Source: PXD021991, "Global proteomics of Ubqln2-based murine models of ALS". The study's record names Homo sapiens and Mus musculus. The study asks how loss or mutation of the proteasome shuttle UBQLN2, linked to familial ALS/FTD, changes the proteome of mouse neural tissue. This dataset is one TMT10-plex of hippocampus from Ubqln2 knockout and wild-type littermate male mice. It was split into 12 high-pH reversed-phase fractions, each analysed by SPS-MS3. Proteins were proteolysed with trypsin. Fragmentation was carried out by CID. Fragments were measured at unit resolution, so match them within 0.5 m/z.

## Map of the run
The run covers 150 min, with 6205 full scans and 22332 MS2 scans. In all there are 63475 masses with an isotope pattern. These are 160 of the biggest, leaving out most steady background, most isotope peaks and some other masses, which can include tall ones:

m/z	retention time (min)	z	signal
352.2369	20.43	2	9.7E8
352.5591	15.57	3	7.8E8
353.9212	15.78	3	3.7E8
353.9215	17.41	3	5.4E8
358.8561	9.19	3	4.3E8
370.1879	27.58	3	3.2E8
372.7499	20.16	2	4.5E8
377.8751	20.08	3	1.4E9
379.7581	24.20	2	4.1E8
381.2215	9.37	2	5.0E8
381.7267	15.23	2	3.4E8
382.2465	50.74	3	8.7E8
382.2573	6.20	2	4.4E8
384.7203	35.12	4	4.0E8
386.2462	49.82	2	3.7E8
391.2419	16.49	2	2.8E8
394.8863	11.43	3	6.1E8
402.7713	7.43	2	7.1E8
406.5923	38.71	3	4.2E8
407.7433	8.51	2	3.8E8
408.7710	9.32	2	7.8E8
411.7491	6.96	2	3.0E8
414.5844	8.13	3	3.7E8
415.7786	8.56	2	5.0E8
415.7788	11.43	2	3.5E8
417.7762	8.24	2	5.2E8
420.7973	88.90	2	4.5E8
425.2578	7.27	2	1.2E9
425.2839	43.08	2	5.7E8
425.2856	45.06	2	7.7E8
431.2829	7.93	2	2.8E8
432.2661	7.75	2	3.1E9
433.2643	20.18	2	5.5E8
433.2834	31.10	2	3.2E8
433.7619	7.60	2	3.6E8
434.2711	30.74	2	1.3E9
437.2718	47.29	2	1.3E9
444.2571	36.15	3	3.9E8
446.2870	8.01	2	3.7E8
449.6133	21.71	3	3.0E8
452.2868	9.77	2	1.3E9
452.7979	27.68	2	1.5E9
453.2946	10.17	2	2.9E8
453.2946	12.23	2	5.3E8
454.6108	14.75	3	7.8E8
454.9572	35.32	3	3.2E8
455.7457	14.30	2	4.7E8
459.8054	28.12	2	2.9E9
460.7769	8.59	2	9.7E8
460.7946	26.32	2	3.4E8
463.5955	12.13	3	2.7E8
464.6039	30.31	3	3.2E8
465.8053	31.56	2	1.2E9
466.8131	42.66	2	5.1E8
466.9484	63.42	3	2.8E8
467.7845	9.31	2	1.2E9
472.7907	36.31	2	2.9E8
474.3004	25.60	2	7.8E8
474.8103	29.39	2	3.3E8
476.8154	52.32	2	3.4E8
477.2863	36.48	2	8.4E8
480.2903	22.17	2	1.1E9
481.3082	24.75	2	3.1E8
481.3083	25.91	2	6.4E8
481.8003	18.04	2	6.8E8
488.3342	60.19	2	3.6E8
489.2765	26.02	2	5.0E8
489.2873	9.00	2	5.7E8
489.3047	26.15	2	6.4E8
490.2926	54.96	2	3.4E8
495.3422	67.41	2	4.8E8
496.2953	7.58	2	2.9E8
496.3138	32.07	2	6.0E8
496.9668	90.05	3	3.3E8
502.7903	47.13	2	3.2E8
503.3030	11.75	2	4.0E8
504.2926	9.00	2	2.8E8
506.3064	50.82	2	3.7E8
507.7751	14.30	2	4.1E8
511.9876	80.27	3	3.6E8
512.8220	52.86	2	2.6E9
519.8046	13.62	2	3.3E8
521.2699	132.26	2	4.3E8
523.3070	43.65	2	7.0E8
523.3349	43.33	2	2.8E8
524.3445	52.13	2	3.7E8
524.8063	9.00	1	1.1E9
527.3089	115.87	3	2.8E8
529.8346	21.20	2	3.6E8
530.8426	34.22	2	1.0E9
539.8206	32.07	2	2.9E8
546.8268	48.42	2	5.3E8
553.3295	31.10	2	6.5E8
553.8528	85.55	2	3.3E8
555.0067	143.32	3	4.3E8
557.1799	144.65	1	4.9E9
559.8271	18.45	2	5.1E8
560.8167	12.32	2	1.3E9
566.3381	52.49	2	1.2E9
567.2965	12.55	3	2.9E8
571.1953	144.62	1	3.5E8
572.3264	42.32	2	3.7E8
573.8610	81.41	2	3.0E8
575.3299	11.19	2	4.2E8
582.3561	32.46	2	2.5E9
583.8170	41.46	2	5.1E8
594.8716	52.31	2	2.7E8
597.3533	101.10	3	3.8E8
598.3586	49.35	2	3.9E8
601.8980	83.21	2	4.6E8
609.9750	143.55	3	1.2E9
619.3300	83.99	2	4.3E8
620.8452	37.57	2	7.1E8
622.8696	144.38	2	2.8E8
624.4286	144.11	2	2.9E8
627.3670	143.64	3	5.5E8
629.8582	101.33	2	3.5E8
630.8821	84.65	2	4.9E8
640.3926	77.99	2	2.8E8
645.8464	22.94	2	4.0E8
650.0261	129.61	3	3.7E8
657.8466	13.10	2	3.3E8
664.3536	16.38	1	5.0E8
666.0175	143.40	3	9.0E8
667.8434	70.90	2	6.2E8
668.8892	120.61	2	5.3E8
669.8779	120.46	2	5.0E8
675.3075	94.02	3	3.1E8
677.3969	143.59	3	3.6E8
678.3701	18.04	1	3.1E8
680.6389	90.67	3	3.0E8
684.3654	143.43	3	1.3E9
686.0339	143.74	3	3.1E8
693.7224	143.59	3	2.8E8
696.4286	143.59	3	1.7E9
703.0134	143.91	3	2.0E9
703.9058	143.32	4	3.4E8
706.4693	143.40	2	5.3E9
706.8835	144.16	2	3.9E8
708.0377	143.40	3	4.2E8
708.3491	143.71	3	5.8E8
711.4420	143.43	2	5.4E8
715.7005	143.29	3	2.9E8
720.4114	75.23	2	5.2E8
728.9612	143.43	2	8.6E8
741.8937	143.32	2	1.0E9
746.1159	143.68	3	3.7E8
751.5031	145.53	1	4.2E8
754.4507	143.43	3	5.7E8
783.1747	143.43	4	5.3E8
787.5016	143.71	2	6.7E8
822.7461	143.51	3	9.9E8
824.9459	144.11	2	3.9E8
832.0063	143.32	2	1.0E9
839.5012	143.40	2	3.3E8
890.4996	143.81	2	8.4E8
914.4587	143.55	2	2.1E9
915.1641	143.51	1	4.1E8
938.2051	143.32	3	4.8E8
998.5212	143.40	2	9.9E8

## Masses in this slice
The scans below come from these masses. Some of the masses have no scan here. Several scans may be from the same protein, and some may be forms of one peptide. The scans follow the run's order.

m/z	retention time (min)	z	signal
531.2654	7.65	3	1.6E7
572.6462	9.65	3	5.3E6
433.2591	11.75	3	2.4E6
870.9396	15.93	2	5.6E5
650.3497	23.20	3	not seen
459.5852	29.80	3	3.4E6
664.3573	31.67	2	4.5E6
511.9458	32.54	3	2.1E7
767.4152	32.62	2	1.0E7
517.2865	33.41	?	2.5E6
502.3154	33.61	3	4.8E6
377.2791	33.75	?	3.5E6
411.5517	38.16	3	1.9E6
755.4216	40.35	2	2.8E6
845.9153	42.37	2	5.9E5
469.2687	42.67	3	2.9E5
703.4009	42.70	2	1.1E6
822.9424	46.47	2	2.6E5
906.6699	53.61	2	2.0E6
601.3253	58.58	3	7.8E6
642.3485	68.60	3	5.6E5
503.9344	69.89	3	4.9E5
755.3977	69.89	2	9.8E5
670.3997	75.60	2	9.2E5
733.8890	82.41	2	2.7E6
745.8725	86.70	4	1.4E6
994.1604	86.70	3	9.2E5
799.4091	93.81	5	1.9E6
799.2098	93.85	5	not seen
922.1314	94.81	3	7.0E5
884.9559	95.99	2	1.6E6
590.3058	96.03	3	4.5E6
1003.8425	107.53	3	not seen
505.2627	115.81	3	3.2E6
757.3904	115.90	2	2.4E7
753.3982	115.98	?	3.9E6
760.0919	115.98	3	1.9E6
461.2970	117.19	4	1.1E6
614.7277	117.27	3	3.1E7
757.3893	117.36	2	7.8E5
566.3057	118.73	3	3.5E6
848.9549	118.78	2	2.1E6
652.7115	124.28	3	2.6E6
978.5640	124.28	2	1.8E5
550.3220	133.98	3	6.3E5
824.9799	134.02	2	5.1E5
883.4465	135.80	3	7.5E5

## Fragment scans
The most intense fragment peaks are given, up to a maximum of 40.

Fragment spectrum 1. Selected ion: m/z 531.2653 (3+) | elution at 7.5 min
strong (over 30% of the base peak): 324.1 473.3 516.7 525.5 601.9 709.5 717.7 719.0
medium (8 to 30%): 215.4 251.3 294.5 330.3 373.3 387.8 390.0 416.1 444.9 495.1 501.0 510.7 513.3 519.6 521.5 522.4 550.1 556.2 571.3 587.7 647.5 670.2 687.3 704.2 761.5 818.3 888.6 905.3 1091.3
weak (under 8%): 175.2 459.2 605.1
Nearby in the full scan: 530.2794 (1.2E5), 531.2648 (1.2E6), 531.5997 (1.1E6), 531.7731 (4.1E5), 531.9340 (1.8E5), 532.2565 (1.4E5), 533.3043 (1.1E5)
First choice: [+229.1629]-RDSVSGGGPC[+57.0215]TNR
Probability: 99%
From: Glutamate receptor ionotropic, NMDA 2B (Grin2b, Q01097)
Fragment matches: 175.2 is y1+; 251.3 is b2++; 294.5 is b3++; 324.1 is y5++; 387.8 is b5++; 390.0 is y3+; 416.1 is b6++; 444.9 is b7++; 473.3 is a2+ or b8++; 525.5 is precursor-H2O+++; 550.1 is y4+; 571.3 is b3-NH3+; 601.9 is b10++; 670.2 is b4-NH3+; 687.3 is b4+; 704.2 is y6+; 709.5 is b12++; 818.3 is y8+; 888.6 is b7+; 905.3 is y9+; 1091.3 is y11+

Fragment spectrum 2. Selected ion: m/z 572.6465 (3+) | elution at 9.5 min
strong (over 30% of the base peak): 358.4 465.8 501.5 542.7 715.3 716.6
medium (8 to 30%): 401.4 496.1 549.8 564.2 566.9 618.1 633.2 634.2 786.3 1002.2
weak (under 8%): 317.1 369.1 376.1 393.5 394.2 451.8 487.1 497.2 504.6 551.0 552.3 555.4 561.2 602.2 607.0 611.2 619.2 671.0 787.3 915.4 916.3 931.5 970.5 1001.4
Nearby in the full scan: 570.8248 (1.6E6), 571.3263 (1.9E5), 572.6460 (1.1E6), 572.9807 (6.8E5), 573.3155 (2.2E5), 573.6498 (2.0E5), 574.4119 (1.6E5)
First choice: [+229.1629]-EHHPAEAPGGQK[+229.1629]
Probability: 99%
From: Calmodulin-regulated spectrin-associated protein 2 (Camsap2, Q8C1B1)
Fragment matches: 317.1 is b3++; 358.4 is y5++; 376.1 is y1+; 393.5 is y6++; 401.4 is b5++ or y10-H2O+++; 465.8 is b6++; 496.1 is b2+; 497.2 is b2+ iso1; 501.5 is b7++; 542.7 is y9++; 549.8 is b8++; 561.2 is y3+; 566.9 is precursor-H2O+++; 618.1 is y4+; 619.2 is y4+ iso1; 633.2 is b3+; 715.3 is y5+; 786.3 is y6+; 787.3 is y6+ iso1; 915.4 is y7+; 1001.4 is b7+

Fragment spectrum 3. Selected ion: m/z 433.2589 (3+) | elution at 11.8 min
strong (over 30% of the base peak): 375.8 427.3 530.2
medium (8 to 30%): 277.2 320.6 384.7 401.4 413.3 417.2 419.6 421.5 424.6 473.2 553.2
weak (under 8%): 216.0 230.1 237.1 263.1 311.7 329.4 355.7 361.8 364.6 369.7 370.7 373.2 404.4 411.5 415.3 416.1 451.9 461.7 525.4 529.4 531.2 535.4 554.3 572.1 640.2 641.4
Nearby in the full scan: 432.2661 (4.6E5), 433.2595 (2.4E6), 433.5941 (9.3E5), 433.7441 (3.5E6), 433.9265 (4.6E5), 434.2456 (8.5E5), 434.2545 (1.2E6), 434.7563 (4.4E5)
First choice: [+229.1629]-VSHSQGPK[+229.1629]
Probability: 99%
From: General transcription factor 3C polypeptide 1 (Gtf3c1, Q8K284)
Fragment matches: 277.2 is b3++; 320.6 is b4++; 373.2 is y5++; 375.8 is b5-H2O++; 384.7 is b5++; 413.3 is b6++; 427.3 is precursor-H2O+++; 461.7 is b7++; 473.2 is y2+; 530.2 is y3+; 531.2 is y3+ iso1; 553.2 is b3+; 554.3 is b3+ iso1; 640.2 is b4+

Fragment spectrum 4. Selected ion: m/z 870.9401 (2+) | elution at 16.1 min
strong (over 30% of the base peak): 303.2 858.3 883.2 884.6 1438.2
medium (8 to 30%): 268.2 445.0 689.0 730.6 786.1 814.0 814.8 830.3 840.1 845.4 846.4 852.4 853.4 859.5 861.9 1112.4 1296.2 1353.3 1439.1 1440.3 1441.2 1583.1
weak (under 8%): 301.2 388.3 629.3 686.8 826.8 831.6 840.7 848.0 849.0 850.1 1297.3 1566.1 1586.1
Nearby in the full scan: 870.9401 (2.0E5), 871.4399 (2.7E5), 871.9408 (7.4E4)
First choice: [+229.1629]-ASGPSTQPPPSSDGAR
Probability: 99%
From: Inactive phospholipid phosphatase 7 (Plpp7, Q91WB2)
Fragment matches: 301.2 is b1+; 303.2 is y3+; 445.0 is b3+; 629.3 is b5+; 689.0 is y7+; 786.1 is y8+; 830.3 is a7+; 840.1 is b7-H2O+; 858.3 is b7+; 859.5 is b7+ iso1; 861.9 is precursor-H2O++; 883.2 is y9+; 1112.4 is y11+; 1296.2 is y13+; 1297.3 is y13+ iso1; 1353.3 is y14+; 1438.2 is b13+; 1439.1 is b13+ iso1

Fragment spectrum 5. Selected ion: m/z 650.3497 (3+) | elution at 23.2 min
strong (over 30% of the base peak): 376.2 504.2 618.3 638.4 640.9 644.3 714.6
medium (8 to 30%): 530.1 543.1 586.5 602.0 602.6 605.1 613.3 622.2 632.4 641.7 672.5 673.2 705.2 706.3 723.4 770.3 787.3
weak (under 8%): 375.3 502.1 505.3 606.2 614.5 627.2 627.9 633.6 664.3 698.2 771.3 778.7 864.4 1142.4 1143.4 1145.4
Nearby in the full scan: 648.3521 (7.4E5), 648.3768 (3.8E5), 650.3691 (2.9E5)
First choice: [+229.1629]-EAAAQQQESATTQK[+229.1629]
Probability: 90%
From: Rhodopsin (Rho, P15409)
Fragment matches: 376.2 is y1+; 504.2 is y2+; 505.3 is y2+ iso1; 543.1 is b8++; 586.5 is b9++; 605.1 is y3+; 606.2 is y3+ iso1; 613.3 is b10-H2O++; 622.2 is b10++; 644.3 is precursor-H2O+++; 673.2 is b11++; 706.3 is y4+; 714.6 is b12-H2O++; 723.4 is b12++; 864.4 is y6+

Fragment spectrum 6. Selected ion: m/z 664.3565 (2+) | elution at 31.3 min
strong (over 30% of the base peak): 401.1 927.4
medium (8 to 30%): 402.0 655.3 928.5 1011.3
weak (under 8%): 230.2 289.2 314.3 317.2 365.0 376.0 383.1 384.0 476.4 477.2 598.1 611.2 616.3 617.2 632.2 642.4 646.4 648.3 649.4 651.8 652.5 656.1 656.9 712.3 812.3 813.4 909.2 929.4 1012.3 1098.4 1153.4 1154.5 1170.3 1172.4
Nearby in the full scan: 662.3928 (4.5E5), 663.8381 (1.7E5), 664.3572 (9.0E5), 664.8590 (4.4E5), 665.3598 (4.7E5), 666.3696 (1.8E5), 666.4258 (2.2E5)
First choice: [+229.1629]-SPTTPVDPER
Probability: 99%
From: Calmodulin-regulated spectrin-associated protein 2 (Camsap2, Q8C1B1)
Fragment matches: 317.2 is b1+; 383.1 is y3-H2O+; 401.1 is y3+; 402.0 is y3+ iso1; 616.3 is b4+; 617.2 is b4+ iso1; 655.3 is precursor-H2O++; 712.3 is y6+; 812.3 is b6+; 813.4 is b6+ iso1; 927.4 is b7+; 928.5 is b7+ iso1; 1011.3 is y9+; 1012.3 is y9+ iso1; 1153.4 is b9+; 1154.5 is b9+ iso1

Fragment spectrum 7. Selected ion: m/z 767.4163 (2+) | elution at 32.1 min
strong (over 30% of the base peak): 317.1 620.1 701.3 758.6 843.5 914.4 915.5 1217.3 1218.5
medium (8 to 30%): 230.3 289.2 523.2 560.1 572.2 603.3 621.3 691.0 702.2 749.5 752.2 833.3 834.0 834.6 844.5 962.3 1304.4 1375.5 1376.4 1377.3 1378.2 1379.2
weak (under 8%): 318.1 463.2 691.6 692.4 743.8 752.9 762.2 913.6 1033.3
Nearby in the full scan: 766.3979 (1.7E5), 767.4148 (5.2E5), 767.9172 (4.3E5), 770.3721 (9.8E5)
First choice: [+229.1629]-SPSAEAAAPPPGPR
Probability: 99%
From: G protein-regulated inducer of neurite outgrowth 1 (Gprin1, Q3UNH4)
Fragment matches: 289.2 is a1+; 317.1 is b1+; 523.2 is y5+; 572.2 is b4+; 603.3 is y6-NH3+; 620.1 is y6+; 621.3 is y6+ iso1; 691.0 is y7+; 701.3 is b5+; 702.2 is b5+ iso1; 758.6 is precursor-H2O++; 762.2 is y8+; 833.3 is y9+; 843.5 is b7+; 844.5 is b7+ iso1; 914.4 is b8+; 915.5 is b8+ iso1; 962.3 is y10+; 1033.3 is y11+; 1217.3 is y13+; 1218.5 is y13+ iso1

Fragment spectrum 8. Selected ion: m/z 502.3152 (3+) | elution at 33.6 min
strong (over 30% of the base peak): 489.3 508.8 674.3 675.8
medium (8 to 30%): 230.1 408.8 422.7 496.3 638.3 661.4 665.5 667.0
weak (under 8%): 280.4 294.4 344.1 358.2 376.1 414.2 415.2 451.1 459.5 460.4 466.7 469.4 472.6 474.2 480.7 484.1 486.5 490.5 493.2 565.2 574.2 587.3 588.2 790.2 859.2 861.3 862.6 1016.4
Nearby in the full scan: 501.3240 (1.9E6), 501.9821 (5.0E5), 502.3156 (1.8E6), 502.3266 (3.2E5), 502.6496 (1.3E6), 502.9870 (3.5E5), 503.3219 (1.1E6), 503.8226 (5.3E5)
First choice: [+229.1629]-K[+229.1629]QEGDLK[+229.1629]
Probability: 99%
From: Protein phosphatase Slingshot homolog 2 (Ssh2, Q5SW75)
Fragment matches: 376.1 is y1+; 422.7 is b3++; 489.3 is y2+; 496.3 is precursor-H2O+++; 508.8 is b5++; 565.2 is b6++; 661.4 is y4+; 790.2 is y5+; 1016.4 is b5+

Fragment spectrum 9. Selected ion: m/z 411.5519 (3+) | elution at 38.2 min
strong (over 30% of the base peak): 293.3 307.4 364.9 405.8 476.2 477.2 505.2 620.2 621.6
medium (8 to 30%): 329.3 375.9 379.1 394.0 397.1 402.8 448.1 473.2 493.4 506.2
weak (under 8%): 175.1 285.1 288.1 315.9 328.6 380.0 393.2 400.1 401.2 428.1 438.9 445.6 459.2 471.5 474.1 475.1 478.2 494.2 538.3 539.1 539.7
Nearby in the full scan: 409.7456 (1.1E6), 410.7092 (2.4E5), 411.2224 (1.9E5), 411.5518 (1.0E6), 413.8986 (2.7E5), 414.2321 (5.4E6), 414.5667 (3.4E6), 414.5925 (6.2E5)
First choice: [+229.1629]-VFHDGC[+57.0215]LR
Probability: 99%
From: PHD finger protein 24 (Phf24, Q80TL4)
Fragment matches: 175.1 is y1+; 288.1 is y2+; 307.4 is b3++; 329.3 is b1+; 364.9 is b4++; 379.1 is y6++; 393.2 is b5++; 405.8 is precursor-H2O+++; 448.1 is y3+; 473.2 is b6++; 476.2 is b2+; 477.2 is b2+ iso1; 505.2 is y4+; 506.2 is y4+ iso1; 620.2 is y5+

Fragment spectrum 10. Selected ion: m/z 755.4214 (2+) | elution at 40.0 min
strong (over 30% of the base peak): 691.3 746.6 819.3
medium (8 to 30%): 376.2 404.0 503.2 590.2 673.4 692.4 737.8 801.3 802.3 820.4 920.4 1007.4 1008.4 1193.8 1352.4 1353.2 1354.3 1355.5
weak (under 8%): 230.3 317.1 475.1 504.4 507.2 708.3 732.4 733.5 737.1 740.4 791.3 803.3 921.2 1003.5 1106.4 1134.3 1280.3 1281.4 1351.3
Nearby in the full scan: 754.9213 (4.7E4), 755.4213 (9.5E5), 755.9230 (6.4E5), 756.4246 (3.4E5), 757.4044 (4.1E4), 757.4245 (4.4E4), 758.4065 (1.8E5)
First choice: [+229.1629]-SSVSTQPSMK[+229.1629]
Probability: 99%
From: Adhesion G protein-coupled receptor B3 (Adgrb3, Q80ZF8)
Fragment matches: 317.1 is b1+; 376.2 is y1+ or a2+; 404.0 is b2+; 475.1 is a3+; 503.2 is b3+; 507.2 is y2+; 590.2 is b4+; 673.4 is b5-H2O+ or y4-H2O+; 691.3 is y4+ or b5+; 746.6 is precursor-H2O++; 791.3 is a6+; 801.3 is b6-H2O+ or y5-H2O+; 802.3 is b6-NH3+ or y5-NH3+; 819.3 is y5+; 820.4 is y5+ iso1; 920.4 is y6+; 921.2 is y6+ iso1; 1003.5 is b8+; 1007.4 is y7+; 1008.4 is y7+ iso1; 1134.3 is b9+

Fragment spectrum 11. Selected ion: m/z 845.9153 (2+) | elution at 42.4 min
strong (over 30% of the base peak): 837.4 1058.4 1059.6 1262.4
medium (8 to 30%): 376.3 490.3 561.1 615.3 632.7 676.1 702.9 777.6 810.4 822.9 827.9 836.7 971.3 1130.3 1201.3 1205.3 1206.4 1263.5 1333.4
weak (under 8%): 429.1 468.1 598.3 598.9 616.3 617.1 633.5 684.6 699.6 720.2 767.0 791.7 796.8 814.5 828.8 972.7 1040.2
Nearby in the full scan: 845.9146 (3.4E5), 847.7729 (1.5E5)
First choice: no peptide assigned

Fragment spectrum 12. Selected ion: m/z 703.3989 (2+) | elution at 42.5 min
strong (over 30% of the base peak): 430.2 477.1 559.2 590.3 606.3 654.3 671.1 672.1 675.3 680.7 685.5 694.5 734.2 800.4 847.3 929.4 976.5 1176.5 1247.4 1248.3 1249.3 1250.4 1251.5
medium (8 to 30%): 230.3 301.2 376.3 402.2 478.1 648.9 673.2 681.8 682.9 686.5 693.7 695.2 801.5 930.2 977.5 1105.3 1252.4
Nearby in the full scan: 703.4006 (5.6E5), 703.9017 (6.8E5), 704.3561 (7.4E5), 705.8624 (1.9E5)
First choice: [+229.1629]-AEELQETK[+229.1629]
Probability: 99%
From: Intraflagellar transport protein 81 homolog (Ift81, O35594)
Fragment matches: 301.2 is b1+; 376.3 is y1+; 402.2 is a2+; 430.2 is b2+; 477.1 is y2+; 478.1 is y2+ iso1; 559.2 is b3+; 606.3 is y3+; 654.3 is b4-H2O+; 694.5 is precursor-H2O++; 734.2 is y4+; 800.4 is b5+; 801.5 is b5+ iso1; 847.3 is y5+; 929.4 is b6+; 976.5 is y6+; 977.5 is y6+ iso1; 1105.3 is y7+

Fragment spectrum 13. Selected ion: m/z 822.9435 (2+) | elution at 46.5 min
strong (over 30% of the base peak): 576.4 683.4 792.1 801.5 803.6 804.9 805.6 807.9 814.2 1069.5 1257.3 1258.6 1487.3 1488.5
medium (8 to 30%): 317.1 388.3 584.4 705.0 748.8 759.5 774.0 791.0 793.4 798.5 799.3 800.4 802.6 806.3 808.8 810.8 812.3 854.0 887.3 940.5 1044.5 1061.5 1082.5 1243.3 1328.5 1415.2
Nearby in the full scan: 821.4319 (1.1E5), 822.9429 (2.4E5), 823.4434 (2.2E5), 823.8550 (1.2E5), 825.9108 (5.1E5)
First choice: [+229.1629]-SAPVVQEESSINR
Probability: 99%
From: PHD finger protein 24 (Phf24, Q80TL4)
Fragment matches: 317.1 is b1+; 388.3 is b2+; 576.4 is y5+; 584.4 is b4+; 683.4 is b5+; 793.4 is b6-H2O+; 814.2 is precursor-H2O++; 940.5 is b7+; 1044.5 is y9-NH3+; 1061.5 is y9+; 1069.5 is b8+; 1257.3 is y11+; 1328.5 is y12+

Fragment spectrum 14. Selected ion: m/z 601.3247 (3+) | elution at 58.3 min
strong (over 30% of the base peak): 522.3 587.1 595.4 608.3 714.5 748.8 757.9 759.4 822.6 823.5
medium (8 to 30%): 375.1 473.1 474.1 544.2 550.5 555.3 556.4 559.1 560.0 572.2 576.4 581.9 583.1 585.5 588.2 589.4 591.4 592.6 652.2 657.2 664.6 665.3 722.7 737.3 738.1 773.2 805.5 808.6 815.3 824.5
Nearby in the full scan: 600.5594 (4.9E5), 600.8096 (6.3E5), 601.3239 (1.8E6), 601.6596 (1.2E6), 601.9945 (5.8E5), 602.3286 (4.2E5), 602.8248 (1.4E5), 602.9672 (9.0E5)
First choice: [+229.1629]-ERPGSTGEGDLVSLR
Probability: 99%
From: G protein-regulated inducer of neurite outgrowth 1 (Gprin1, Q3UNH4)
Fragment matches: 375.1 is y3+; 473.1 is y9++; 474.1 is y4+; 522.3 is b8++; 587.1 is y5+; 588.2 is y5+ iso1; 595.4 is precursor-H2O+++; 608.3 is b10++; 652.2 is b4-NH3+; 714.5 is b12++; 748.8 is b13-H2O++; 757.9 is b13++; 759.4 is y7+

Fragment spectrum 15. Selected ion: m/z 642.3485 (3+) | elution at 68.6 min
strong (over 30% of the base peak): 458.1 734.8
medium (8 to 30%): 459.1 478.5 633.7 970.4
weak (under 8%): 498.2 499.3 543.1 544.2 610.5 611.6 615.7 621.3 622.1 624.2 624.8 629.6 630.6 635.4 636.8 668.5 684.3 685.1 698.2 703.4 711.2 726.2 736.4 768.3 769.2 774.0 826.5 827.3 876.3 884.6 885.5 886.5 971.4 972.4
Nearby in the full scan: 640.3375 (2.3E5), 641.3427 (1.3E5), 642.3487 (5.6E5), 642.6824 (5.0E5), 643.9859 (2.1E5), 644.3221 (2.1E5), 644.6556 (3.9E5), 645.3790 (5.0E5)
First choice: [+229.1629]-LDPERDPAVTAEQVR
Probability: 99%
From: Mitogen-activated protein kinase kinase kinase 10 (Map3k10, Q66L42)
Fragment matches: 458.1 is b2+; 459.1 is b2+ iso1; 478.5 is b6++; 621.3 is y11++; 684.3 is b4+; 703.4 is y6+; 734.8 is y13++; 826.5 is b13++; 970.4 is y9+; 971.4 is y9+ iso1

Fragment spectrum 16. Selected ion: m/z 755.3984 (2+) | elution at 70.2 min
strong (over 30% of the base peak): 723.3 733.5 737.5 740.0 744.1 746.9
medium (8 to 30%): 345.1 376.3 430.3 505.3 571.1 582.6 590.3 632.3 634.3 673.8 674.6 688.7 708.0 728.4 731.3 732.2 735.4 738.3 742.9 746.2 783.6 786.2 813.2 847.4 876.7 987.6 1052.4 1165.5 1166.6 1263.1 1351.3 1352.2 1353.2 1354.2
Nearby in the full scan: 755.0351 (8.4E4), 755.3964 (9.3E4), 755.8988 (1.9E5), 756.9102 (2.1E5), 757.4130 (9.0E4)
First choice: [+229.1629]-DISAMEEEK[+229.1629]
Probability: 99%
From: Intraflagellar transport protein 81 homolog (Ift81, O35594)
Fragment matches: 345.1 is b1+; 376.3 is y1+; 430.3 is a2+; 505.3 is y2+; 634.3 is y3+; 1052.4 is y7+; 1165.5 is y8+; 1166.6 is y8+ iso1

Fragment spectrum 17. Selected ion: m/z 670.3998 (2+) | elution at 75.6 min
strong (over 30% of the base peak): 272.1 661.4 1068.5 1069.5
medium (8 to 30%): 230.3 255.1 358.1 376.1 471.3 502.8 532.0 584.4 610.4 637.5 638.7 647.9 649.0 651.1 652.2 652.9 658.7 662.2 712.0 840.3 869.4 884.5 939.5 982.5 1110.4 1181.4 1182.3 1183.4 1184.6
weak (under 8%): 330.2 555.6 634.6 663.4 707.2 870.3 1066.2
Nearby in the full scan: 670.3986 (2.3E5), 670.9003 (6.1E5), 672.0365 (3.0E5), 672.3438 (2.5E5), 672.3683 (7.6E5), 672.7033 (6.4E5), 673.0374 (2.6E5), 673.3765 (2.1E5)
First choice: [+229.1629]-QILQQVEPR
Probability: 99%
From: NFX1-type zinc finger-containing protein 1 (Znfx1, Q8R151)
Fragment matches: 255.1 is y2-NH3+; 272.1 is y2+; 330.2 is a1+; 358.1 is b1+; 471.3 is b2+; 584.4 is b3+; 661.4 is precursor-H2O++; 840.3 is b5+; 869.4 is y7+; 870.3 is y7+ iso1; 939.5 is b6+; 982.5 is y8+; 1068.5 is b7+; 1069.5 is b7+ iso1

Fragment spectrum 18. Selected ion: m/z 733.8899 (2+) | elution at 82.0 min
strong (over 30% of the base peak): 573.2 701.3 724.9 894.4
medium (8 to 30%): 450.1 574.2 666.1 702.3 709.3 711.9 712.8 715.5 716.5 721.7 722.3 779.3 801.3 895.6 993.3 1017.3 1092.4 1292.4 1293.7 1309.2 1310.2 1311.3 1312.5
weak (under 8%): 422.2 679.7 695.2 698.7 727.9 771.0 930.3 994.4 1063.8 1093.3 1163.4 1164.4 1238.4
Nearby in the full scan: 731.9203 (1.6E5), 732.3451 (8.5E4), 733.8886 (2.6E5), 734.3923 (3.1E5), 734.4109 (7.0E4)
First choice: [+229.1629]-GYSELDVVAER
Probability: 99%
From: Spermatogenesis-associated protein 2 (Spata2, Q8K004)
Fragment matches: 422.2 is a2+; 450.1 is b2+; 573.2 is y5+; 574.2 is y5+ iso1; 666.1 is b4+; 724.9 is precursor-H2O++; 779.3 is b5+; 801.3 is y7+; 894.4 is b6+; 895.6 is b6+ iso1; 930.3 is y8+; 993.3 is b7+; 994.4 is b7+ iso1; 1017.3 is y9+; 1092.4 is b8+; 1093.3 is b8+ iso1; 1292.4 is b10+

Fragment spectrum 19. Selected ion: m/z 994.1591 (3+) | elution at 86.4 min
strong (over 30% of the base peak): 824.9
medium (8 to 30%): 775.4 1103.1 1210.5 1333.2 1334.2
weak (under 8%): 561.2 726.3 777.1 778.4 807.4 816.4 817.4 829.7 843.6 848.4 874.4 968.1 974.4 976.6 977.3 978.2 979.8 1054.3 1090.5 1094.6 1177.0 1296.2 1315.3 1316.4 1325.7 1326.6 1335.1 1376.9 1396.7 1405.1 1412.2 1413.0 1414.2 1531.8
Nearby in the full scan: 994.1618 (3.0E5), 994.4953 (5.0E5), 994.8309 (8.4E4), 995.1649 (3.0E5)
First choice: [+229.1629]-TTESEAEGPSDVPRPGPAVAGPLNSC[+57.0215]R
Probability: 90%
From: F-box only protein 41 (Fbxo41, Q6NS60)
Fragment matches: 561.2 is b3+; 726.3 is y14++; 775.4 is y15++; 777.1 is b5+; 807.4 is y24+++; 824.9 is y16++; 848.4 is b6+; 874.4 is y8+; 977.3 is b7+; 1210.5 is y24++; 1325.7 is y26++; 1333.2 is b11+; 1334.2 is b11+ iso1

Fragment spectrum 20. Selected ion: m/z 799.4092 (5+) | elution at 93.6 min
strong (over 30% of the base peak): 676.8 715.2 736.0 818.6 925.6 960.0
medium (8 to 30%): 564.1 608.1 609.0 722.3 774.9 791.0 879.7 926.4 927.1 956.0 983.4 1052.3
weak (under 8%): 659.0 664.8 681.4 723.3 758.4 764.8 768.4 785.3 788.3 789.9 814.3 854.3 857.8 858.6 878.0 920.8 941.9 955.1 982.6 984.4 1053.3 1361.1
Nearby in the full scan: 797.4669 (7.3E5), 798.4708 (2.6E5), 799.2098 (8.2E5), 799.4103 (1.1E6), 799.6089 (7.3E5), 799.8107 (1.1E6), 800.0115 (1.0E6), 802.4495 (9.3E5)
First choice: [+229.1629]-ERPGSTGEGDLVSLREN[+0.9840]DMK[+229.1629]PPDNTDSASTK[+229.1629] with an M+1 precursor
Probability: 50%
Alternatives: [+229.1629]-ERPGSTGEGDLVSLRENDMK[+229.1629]PPDN[+0.9840]TDSASTK[+229.1629] with an M+1 precursor (30%); other (20%)
From: G protein-regulated inducer of neurite outgrowth 1 (Gprin1, Q3UNH4), if the peptide is right
Fragment matches under the best match: 564.1 is y3+; 608.1 is b10++; 664.8 is b11++; 676.8 is b17+++; 681.4 is y11++; 715.2 is b18+++; 722.3 is y5+; 723.3 is y5+ iso1; 814.3 is b14++; 925.6 is y13++; 1052.3 is y8+; 1053.3 is y8+ iso1

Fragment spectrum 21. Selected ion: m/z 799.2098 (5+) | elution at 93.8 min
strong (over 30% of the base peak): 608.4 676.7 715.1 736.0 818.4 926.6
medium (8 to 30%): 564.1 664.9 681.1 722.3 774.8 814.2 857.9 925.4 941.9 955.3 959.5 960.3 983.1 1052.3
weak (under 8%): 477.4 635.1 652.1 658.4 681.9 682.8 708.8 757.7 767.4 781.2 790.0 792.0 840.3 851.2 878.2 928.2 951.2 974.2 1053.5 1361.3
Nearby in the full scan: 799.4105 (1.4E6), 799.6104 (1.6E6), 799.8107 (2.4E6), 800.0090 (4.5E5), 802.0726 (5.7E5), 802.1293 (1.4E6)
First choice: [+229.1629]-ERPGSTGEGDLVSLREN[+0.9840]DMK[+229.1629]PPDNTDSASTK[+229.1629]
Probability: 65%
Alternatives: [+229.1629]-ERPGSTGEGDLVSLRENDMK[+229.1629]PPDN[+0.9840]TDSASTK[+229.1629] (5%); [+229.1629]-ERPGSTGEGDLVSLRENDMK[+229.1629]PPDNTDSASTK[+229.1629] with an M+1 precursor (5%); other (25%)
From: G protein-regulated inducer of neurite outgrowth 1 (Gprin1, Q3UNH4), if the peptide is right
Fragment matches under the best match: 477.4 is y2+; 564.1 is y3+; 608.4 is b10++; 635.1 is y4+; 652.1 is b4-NH3+; 664.9 is b11++; 676.7 is b17+++; 681.1 is y11++; 715.1 is b18+++; 722.3 is y5+; 757.7 is b13++; 814.2 is b14++; 840.3 is b6-NH3+; 925.4 is y13++; 926.6 is y21+++; 983.1 is y14++; 1052.3 is y8+; 1053.5 is y8+ iso1; 1361.3 is y11+

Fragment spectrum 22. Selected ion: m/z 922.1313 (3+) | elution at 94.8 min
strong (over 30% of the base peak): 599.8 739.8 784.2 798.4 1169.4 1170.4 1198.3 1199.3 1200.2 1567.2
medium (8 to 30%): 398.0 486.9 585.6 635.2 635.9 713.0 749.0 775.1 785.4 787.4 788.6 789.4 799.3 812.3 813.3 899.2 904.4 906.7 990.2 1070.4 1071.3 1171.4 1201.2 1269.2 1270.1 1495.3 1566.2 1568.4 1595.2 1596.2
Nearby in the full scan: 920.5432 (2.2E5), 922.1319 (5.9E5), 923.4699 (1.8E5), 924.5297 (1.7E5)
First choice: [+229.1629]-TQSQLPADVPGTAAPEC[+57.0215]PVTENPR
Probability: 90%
From: Protein DOP1B (Dop1b, Q3UHQ6)
Fragment matches: 486.9 is y8++; 599.8 is y10++; 635.2 is y11++; 713.0 is b12++; 775.1 is b14-H2O++; 784.2 is b14++; 787.4 is b5+; 789.4 is y15-H2O++; 798.4 is y15++; 812.3 is y7+; 1070.4 is b8+; 1169.4 is b9+; 1170.4 is b9+ iso1; 1198.3 is y10+; 1199.3 is y10+ iso1; 1269.2 is y11+

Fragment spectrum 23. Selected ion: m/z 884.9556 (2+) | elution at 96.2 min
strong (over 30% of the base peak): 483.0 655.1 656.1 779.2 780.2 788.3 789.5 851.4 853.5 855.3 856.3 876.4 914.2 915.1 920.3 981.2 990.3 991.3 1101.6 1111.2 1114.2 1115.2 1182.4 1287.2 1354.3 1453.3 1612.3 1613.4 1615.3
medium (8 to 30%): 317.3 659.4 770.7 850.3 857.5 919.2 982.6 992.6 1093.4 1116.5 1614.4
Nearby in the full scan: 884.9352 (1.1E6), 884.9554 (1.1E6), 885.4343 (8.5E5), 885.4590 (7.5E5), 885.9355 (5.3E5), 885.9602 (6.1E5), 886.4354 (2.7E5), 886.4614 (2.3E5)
First choice: [+229.1629]-SVGWEMAPAGAPGPGR
Probability: 90%
From: Immunoglobulin superfamily member 8 (Igsf8, Q8R366)
Fragment matches: 317.3 is b1+; 483.0 is y5+; 659.4 is b4+; 779.2 is y9+; 788.3 is b5+; 850.3 is y10+; 919.2 is b6+; 981.2 is y11+; 990.3 is b7+; 1093.4 is y12-NH3+

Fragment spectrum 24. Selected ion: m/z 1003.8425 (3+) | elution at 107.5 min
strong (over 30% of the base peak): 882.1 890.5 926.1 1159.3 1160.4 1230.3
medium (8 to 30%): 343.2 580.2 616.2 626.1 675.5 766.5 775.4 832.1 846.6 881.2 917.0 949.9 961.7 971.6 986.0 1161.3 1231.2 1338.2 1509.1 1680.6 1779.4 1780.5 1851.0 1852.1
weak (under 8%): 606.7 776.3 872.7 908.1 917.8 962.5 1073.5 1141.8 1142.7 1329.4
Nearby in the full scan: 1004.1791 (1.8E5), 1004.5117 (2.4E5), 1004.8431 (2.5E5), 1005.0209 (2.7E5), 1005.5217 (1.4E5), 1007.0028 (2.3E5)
First choice: [+229.1629]-IPSVTSGTTSSSNTMVAPTDGNPDSK[+229.1629]
Probability: 90%
From: FRY like transcription coactivator (Fryl, F8VQ05)
Fragment matches: 343.2 is b1+; 580.2 is y9++; 616.2 is y10++; 675.5 is y4+; 766.5 is b14-H2O++; 775.4 is b14++; 832.1 is b15-H2O++; 846.6 is y6+; 872.7 is y15-H2O++; 882.1 is y15++; 890.5 is b16++; 917.0 is b17-H2O++ or y16-NH3++; 926.1 is b17++; 961.7 is y7+; 1159.3 is y9+ or b22-H2O++; 1230.3 is y10+; 1231.2 is y10+ iso1; 1329.4 is y11+; 1680.6 is b15+; 1851.0 is b17+; 1852.1 is b17+ iso1

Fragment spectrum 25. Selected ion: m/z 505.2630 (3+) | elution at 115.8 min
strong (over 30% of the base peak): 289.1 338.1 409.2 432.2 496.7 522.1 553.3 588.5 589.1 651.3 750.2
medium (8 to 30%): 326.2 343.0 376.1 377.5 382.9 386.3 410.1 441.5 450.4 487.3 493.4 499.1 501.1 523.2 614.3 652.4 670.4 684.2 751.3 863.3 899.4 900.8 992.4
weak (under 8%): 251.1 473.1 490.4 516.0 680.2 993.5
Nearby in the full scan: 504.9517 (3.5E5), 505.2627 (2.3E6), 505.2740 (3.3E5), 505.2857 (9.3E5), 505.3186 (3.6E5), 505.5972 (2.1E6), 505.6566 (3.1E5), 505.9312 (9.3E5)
First choice: [+229.1629]-EFDEIELAYR
Probability: 99%
From: Glutamate receptor ionotropic, NMDA 2B (Grin2b, Q01097)
Fragment matches: 326.2 is y5++; 338.1 is y2+; 382.9 is y6++; 409.2 is y3+; 410.1 is y3+ iso1; 432.2 is b5++; 496.7 is b6++; 522.1 is y4+; 523.2 is y4+ iso1; 553.3 is b7++; 588.5 is b8++; 651.3 is y5+; 652.4 is y5+ iso1; 670.4 is b9++; 750.2 is b4+; 751.3 is b4+ iso1; 863.3 is b5+; 992.4 is b6+; 993.5 is b6+ iso1

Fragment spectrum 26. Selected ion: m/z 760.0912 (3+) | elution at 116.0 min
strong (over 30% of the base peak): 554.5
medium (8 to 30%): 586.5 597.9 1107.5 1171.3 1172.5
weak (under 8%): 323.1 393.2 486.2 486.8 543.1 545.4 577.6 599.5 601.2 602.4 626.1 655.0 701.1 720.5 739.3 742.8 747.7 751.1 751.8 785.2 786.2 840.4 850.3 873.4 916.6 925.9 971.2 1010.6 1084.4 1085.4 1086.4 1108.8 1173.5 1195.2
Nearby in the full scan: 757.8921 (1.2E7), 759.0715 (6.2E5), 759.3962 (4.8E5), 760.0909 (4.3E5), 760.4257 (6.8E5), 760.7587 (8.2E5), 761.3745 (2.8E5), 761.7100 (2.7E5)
First choice: [+229.1629]-EQQAWVISPPQPSPQK[+229.1629]
Probability: 90%
From: Calmodulin-regulated spectrin-associated protein 2 (Camsap2, Q8C1B1)
Fragment matches: 393.2 is y5++; 554.5 is y8++; 586.5 is b8++; 597.9 is y9++; 601.2 is y3+; 785.2 is y5+; 786.2 is y5+ iso1; 971.2 is b6+; 1084.4 is b7+; 1085.4 is b7+ iso1; 1107.5 is y8+; 1171.3 is b8+

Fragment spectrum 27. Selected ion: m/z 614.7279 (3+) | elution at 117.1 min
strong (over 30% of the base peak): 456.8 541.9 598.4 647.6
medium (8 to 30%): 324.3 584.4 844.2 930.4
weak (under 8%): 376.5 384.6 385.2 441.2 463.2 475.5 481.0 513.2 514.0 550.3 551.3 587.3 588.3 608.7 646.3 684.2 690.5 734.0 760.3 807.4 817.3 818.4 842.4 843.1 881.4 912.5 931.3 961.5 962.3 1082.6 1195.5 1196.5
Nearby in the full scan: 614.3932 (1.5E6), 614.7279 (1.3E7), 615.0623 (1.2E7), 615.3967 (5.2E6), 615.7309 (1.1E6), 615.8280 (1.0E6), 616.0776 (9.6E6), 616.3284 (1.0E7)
First choice: [+229.1629]-K[+229.1629]PLDIGLPSSK[+229.1629]
Probability: 99%
From: Glutamate receptor ionotropic, NMDA 2B (Grin2b, Q01097)
Fragment matches: 324.3 is y4++; 456.8 is b4++; 463.2 is y2+; 513.2 is b5++; 541.9 is b6++; 550.3 is y3+; 551.3 is y3+ iso1; 587.3 is b1+; 588.3 is b1+ iso1; 598.4 is b7++; 690.5 is b9++; 760.3 is y5+; 817.3 is y6+; 818.4 is y6+ iso1; 930.4 is y7+; 931.3 is y7+ iso1; 1082.6 is b6+; 1195.5 is b7+; 1196.5 is b7+ iso1

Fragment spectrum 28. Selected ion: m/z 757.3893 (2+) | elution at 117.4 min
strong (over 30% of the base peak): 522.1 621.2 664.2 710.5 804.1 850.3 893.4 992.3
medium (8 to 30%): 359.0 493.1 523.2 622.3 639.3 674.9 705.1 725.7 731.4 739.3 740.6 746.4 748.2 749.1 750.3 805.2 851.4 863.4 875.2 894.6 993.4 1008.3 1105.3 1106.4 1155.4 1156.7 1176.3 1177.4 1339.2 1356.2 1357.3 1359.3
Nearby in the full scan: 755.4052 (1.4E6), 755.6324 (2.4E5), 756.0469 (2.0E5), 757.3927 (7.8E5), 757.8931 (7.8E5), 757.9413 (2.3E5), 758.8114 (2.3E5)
Same neutral mass as scan 25, at another charge, but 2 min later. Recurring here: that scan's b4+, b5+, b6+ and y4+.
First choice: [+229.1629]-EFDEIELAYR
Probability: 99%
From: Glutamate receptor ionotropic, NMDA 2B (Grin2b, Q01097)
Fragment matches: 359.0 is b1+; 522.1 is y4+; 523.2 is y4+ iso1; 621.2 is b3+; 622.3 is b3+ iso1; 748.2 is precursor-H2O++; 750.3 is b4+; 863.4 is b5+; 875.2 is y7-H2O+; 893.4 is y7+; 894.6 is y7+ iso1; 992.3 is b6+; 993.4 is b6+ iso1; 1008.3 is y8+; 1105.3 is b7+; 1106.4 is b7+ iso1; 1155.4 is y9+; 1176.3 is b8+; 1177.4 is b8+ iso1

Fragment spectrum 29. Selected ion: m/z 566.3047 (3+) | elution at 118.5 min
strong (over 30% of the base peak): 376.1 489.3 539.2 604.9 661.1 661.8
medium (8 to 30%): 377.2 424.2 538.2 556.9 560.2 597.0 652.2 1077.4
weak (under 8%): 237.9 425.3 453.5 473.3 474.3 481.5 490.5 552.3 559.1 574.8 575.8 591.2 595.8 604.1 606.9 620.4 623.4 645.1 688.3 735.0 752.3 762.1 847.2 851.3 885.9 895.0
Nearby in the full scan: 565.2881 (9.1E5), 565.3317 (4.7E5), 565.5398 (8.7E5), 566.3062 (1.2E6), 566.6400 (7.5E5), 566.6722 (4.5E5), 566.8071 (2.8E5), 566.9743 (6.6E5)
First choice: [+229.1629]-LSSQMADDMLK[+229.1629]
Probability: 99%
From: 2-amino-3-ketobutyrate coenzyme A ligase, mitochondrial (Gcat, O88986)
Fragment matches: 376.1 is y1+; 377.2 is y1+ iso1; 424.2 is b6++; 489.3 is y2+; 539.2 is b8++; 560.2 is precursor-H2O+++; 591.2 is y8++; 595.8 is b9-H2O++; 604.9 is b9++; 620.4 is y3+; 652.2 is b10-H2O++; 661.1 is b10++; 1077.4 is b8+

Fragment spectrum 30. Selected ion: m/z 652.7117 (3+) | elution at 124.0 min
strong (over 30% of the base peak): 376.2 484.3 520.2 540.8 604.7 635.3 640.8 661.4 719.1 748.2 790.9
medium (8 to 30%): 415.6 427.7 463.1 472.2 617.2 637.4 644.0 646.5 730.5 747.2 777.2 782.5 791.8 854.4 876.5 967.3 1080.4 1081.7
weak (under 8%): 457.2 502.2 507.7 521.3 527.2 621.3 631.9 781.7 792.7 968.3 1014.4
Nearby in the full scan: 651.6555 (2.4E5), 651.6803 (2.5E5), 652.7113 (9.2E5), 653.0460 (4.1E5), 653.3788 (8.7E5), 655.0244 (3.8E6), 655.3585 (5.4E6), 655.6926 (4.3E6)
First choice: [+229.1629]-QVDGPQLLQLDGSK[+229.1629]
Probability: 99%
From: Sterile alpha motif domain-containing protein 14 (Samd14, Q8K070)
Fragment matches: 376.2 is y1+; 427.7 is b6++; 457.2 is b2+; 463.1 is y2+; 484.3 is b7++; 502.2 is y3-H2O+; 520.2 is y3+; 521.3 is y3+ iso1; 540.8 is b8++; 604.7 is b9++; 617.2 is y4-H2O+; 635.3 is y4+; 661.4 is b10++; 719.1 is b11++; 747.2 is b12++; 748.2 is y5+; 781.7 is b13-H2O++; 790.9 is b13++; 854.4 is b6+; 876.5 is y6+; 967.3 is b7+; 968.3 is b7+ iso1; 1080.4 is b8+

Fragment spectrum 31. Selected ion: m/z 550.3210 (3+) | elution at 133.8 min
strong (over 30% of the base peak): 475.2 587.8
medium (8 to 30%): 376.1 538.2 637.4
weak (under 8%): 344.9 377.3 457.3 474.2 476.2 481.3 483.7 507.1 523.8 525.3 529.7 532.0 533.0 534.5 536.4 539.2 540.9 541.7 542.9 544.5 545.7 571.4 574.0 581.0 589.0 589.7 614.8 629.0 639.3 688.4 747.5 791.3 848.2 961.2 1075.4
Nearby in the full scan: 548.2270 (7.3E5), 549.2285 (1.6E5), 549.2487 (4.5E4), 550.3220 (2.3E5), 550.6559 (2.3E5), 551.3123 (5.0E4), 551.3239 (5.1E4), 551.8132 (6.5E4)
First choice: [+229.1629]-M[+15.9949]PLTC[+57.0215]LVNVK[+229.1629]
Probability: 95%
From: Middle T antigen (L factor type I (LF1), Q04188)
Fragment matches: 376.1 is y1+; 377.3 is y1+ iso1; 474.2 is b2+; 475.2 is y2+; 476.2 is y2+ iso1; 544.5 is precursor-H2O+++; 587.8 is b8++; 637.4 is b9++ or y9++

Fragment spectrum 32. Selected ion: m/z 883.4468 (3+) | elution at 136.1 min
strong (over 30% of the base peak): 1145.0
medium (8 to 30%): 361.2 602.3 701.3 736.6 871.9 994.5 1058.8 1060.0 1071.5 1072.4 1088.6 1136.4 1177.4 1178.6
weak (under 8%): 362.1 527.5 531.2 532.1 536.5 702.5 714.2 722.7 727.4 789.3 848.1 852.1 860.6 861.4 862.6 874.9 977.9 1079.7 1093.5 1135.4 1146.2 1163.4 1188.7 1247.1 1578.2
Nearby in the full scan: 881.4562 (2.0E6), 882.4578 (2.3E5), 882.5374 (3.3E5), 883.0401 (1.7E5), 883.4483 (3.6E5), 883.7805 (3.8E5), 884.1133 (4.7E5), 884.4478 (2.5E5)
First choice: [+229.1629]-C[+57.0215]LVVC[+57.0215]DSNPTSDPTGTALGISVR
Probability: 90%
From: Cerebellin-1 (Cbln1, Q9R171)
Fragment matches: 361.2 is y3+; 531.2 is y5+; 536.5 is y11++; 602.3 is b3+; 701.3 is b4+; 702.5 is b4+ iso1; 722.7 is b11-H2O++; 727.4 is y15-H2O++; 736.6 is y15++; 789.3 is b12++; 861.4 is b5+; 1071.5 is y11+; 1135.4 is b20-H2O++; 1145.0 is b20++; 1177.4 is b8+

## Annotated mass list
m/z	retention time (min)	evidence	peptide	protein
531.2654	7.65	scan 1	[+229.1629]-RDSVSGGGPC[+57.0215]TNR	Grin2b
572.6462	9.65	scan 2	[+229.1629]-EHHPAEAPGGQK[+229.1629]	Camsap2
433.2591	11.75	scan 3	[+229.1629]-VSHSQGPK[+229.1629]	Gtf3c1
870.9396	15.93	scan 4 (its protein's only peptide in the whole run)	[+229.1629]-ASGPSTQPPPSSDGAR	Plpp7 (rests on one peptide)
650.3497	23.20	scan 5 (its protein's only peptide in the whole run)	[+229.1629]-EAAAQQQESATTQK[+229.1629]	Rho (rests on one peptide)
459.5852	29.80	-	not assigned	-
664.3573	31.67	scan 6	[+229.1629]-SPTTPVDPER	Camsap2
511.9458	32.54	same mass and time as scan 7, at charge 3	[+229.1629]-SPSAEAAAPPPGPR	Gprin1
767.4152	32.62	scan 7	[+229.1629]-SPSAEAAAPPPGPR	Gprin1
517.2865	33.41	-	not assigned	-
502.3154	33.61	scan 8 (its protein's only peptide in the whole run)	[+229.1629]-K[+229.1629]QEGDLK[+229.1629]	Ssh2 (rests on one peptide)
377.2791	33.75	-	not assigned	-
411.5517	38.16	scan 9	[+229.1629]-VFHDGC[+57.0215]LR	Phf24
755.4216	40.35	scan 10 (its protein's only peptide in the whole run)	[+229.1629]-SSVSTQPSMK[+229.1629]	Adgrb3 (rests on one peptide)
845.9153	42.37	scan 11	not assigned	-
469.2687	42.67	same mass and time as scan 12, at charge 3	[+229.1629]-AEELQETK[+229.1629]	Ift81
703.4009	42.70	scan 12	[+229.1629]-AEELQETK[+229.1629]	Ift81
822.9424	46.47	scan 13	[+229.1629]-SAPVVQEESSINR	Phf24
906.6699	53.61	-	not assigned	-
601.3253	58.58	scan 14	[+229.1629]-ERPGSTGEGDLVSLR	Gprin1
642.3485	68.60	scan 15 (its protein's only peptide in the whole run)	[+229.1629]-LDPERDPAVTAEQVR	Map3k10 (rests on one peptide)
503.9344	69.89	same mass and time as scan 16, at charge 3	[+229.1629]-DISAMEEEK[+229.1629]	Ift81
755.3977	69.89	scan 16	[+229.1629]-DISAMEEEK[+229.1629]	Ift81
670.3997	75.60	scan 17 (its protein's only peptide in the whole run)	[+229.1629]-QILQQVEPR	Znfx1 (rests on one peptide)
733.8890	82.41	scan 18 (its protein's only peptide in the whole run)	[+229.1629]-GYSELDVVAER	Spata2 (rests on one peptide)
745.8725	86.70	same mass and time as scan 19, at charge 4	[+229.1629]-TTESEAEGPSDVPRPGPAVAGPLNSC[+57.0215]R	Fbxo41
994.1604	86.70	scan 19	[+229.1629]-TTESEAEGPSDVPRPGPAVAGPLNSC[+57.0215]R	Fbxo41
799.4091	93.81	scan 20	[+229.1629]-ERPGSTGEGDLVSLREN[+0.9840]DMK[+229.1629]PPDNTDSASTK[+229.1629] with an M+1 precursor (uncertain)	Gprin1, if the peptide is right
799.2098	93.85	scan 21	[+229.1629]-ERPGSTGEGDLVSLREN[+0.9840]DMK[+229.1629]PPDNTDSASTK[+229.1629] (uncertain)	Gprin1, if the peptide is right
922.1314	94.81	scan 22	[+229.1629]-TQSQLPADVPGTAAPEC[+57.0215]PVTENPR	Dop1b
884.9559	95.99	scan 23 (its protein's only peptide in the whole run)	[+229.1629]-SVGWEMAPAGAPGPGR	Igsf8 (rests on one peptide)
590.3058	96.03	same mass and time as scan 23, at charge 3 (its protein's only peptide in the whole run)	[+229.1629]-SVGWEMAPAGAPGPGR	Igsf8 (rests on one peptide)
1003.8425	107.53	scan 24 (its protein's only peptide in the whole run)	[+229.1629]-IPSVTSGTTSSSNTMVAPTDGNPDSK[+229.1629]	Fryl (rests on one peptide)
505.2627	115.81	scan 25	[+229.1629]-EFDEIELAYR	Grin2b
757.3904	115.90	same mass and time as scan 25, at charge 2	[+229.1629]-EFDEIELAYR	Grin2b
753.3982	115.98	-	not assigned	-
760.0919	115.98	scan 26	[+229.1629]-EQQAWVISPPQPSPQK[+229.1629]	Camsap2
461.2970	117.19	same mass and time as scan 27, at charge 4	[+229.1629]-K[+229.1629]PLDIGLPSSK[+229.1629]	Grin2b
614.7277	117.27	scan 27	[+229.1629]-K[+229.1629]PLDIGLPSSK[+229.1629]	Grin2b
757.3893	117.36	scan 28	[+229.1629]-EFDEIELAYR	Grin2b
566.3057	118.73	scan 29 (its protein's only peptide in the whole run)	[+229.1629]-LSSQMADDMLK[+229.1629]	Gcat (rests on one peptide)
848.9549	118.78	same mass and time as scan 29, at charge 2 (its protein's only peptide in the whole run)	[+229.1629]-LSSQMADDMLK[+229.1629]	Gcat (rests on one peptide)
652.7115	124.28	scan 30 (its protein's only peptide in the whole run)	[+229.1629]-QVDGPQLLQLDGSK[+229.1629]	Samd14 (rests on one peptide)
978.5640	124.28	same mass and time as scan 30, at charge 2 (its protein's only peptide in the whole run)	[+229.1629]-QVDGPQLLQLDGSK[+229.1629]	Samd14 (rests on one peptide)
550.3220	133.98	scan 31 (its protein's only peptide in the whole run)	[+229.1629]-M[+15.9949]PLTC[+57.0215]LVNVK[+229.1629]	L factor type I (LF1) (rests on one peptide)
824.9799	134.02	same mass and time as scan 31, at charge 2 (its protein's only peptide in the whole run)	[+229.1629]-M[+15.9949]PLTC[+57.0215]LVNVK[+229.1629]	L factor type I (LF1) (rests on one peptide)
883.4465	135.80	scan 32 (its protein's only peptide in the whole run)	[+229.1629]-C[+57.0215]LVVC[+57.0215]DSNPTSDPTGTALGISVR	Cbln1 (rests on one peptide)

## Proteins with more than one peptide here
- Scans 1, 25, 27 and 28: 3 peptides of Glutamate receptor ionotropic, NMDA 2B (Grin2b, Q01097). These scans cover residues 1021-1031, 1101-1110 and 1164-1176 of its 1482 residues.
- Scans 2, 6 and 26: 3 peptides of Calmodulin-regulated spectrin-associated protein 2 (Camsap2, Q8C1B1). These scans cover residues 204-215, 836-845 and 898-913 of its 1461 residues.
- Scans 7 and 14: 2 peptides of G protein-regulated inducer of neurite outgrowth 1 (Gprin1, Q3UNH4). These scans cover residues 215-229 and 691-704 of its 932 residues. Scans 20 and 21 may belong here too.
- Scans 9 and 13: 2 peptides of PHD finger protein 24 (Phf24, Q80TL4). These scans cover residues 64-76 and 153-160 of its 400 residues.
- Scans 12 and 16: 2 peptides of Intraflagellar transport protein 81 homolog (Ift81, O35594). These scans cover residues 174-182 and 359-366 of its 676 residues.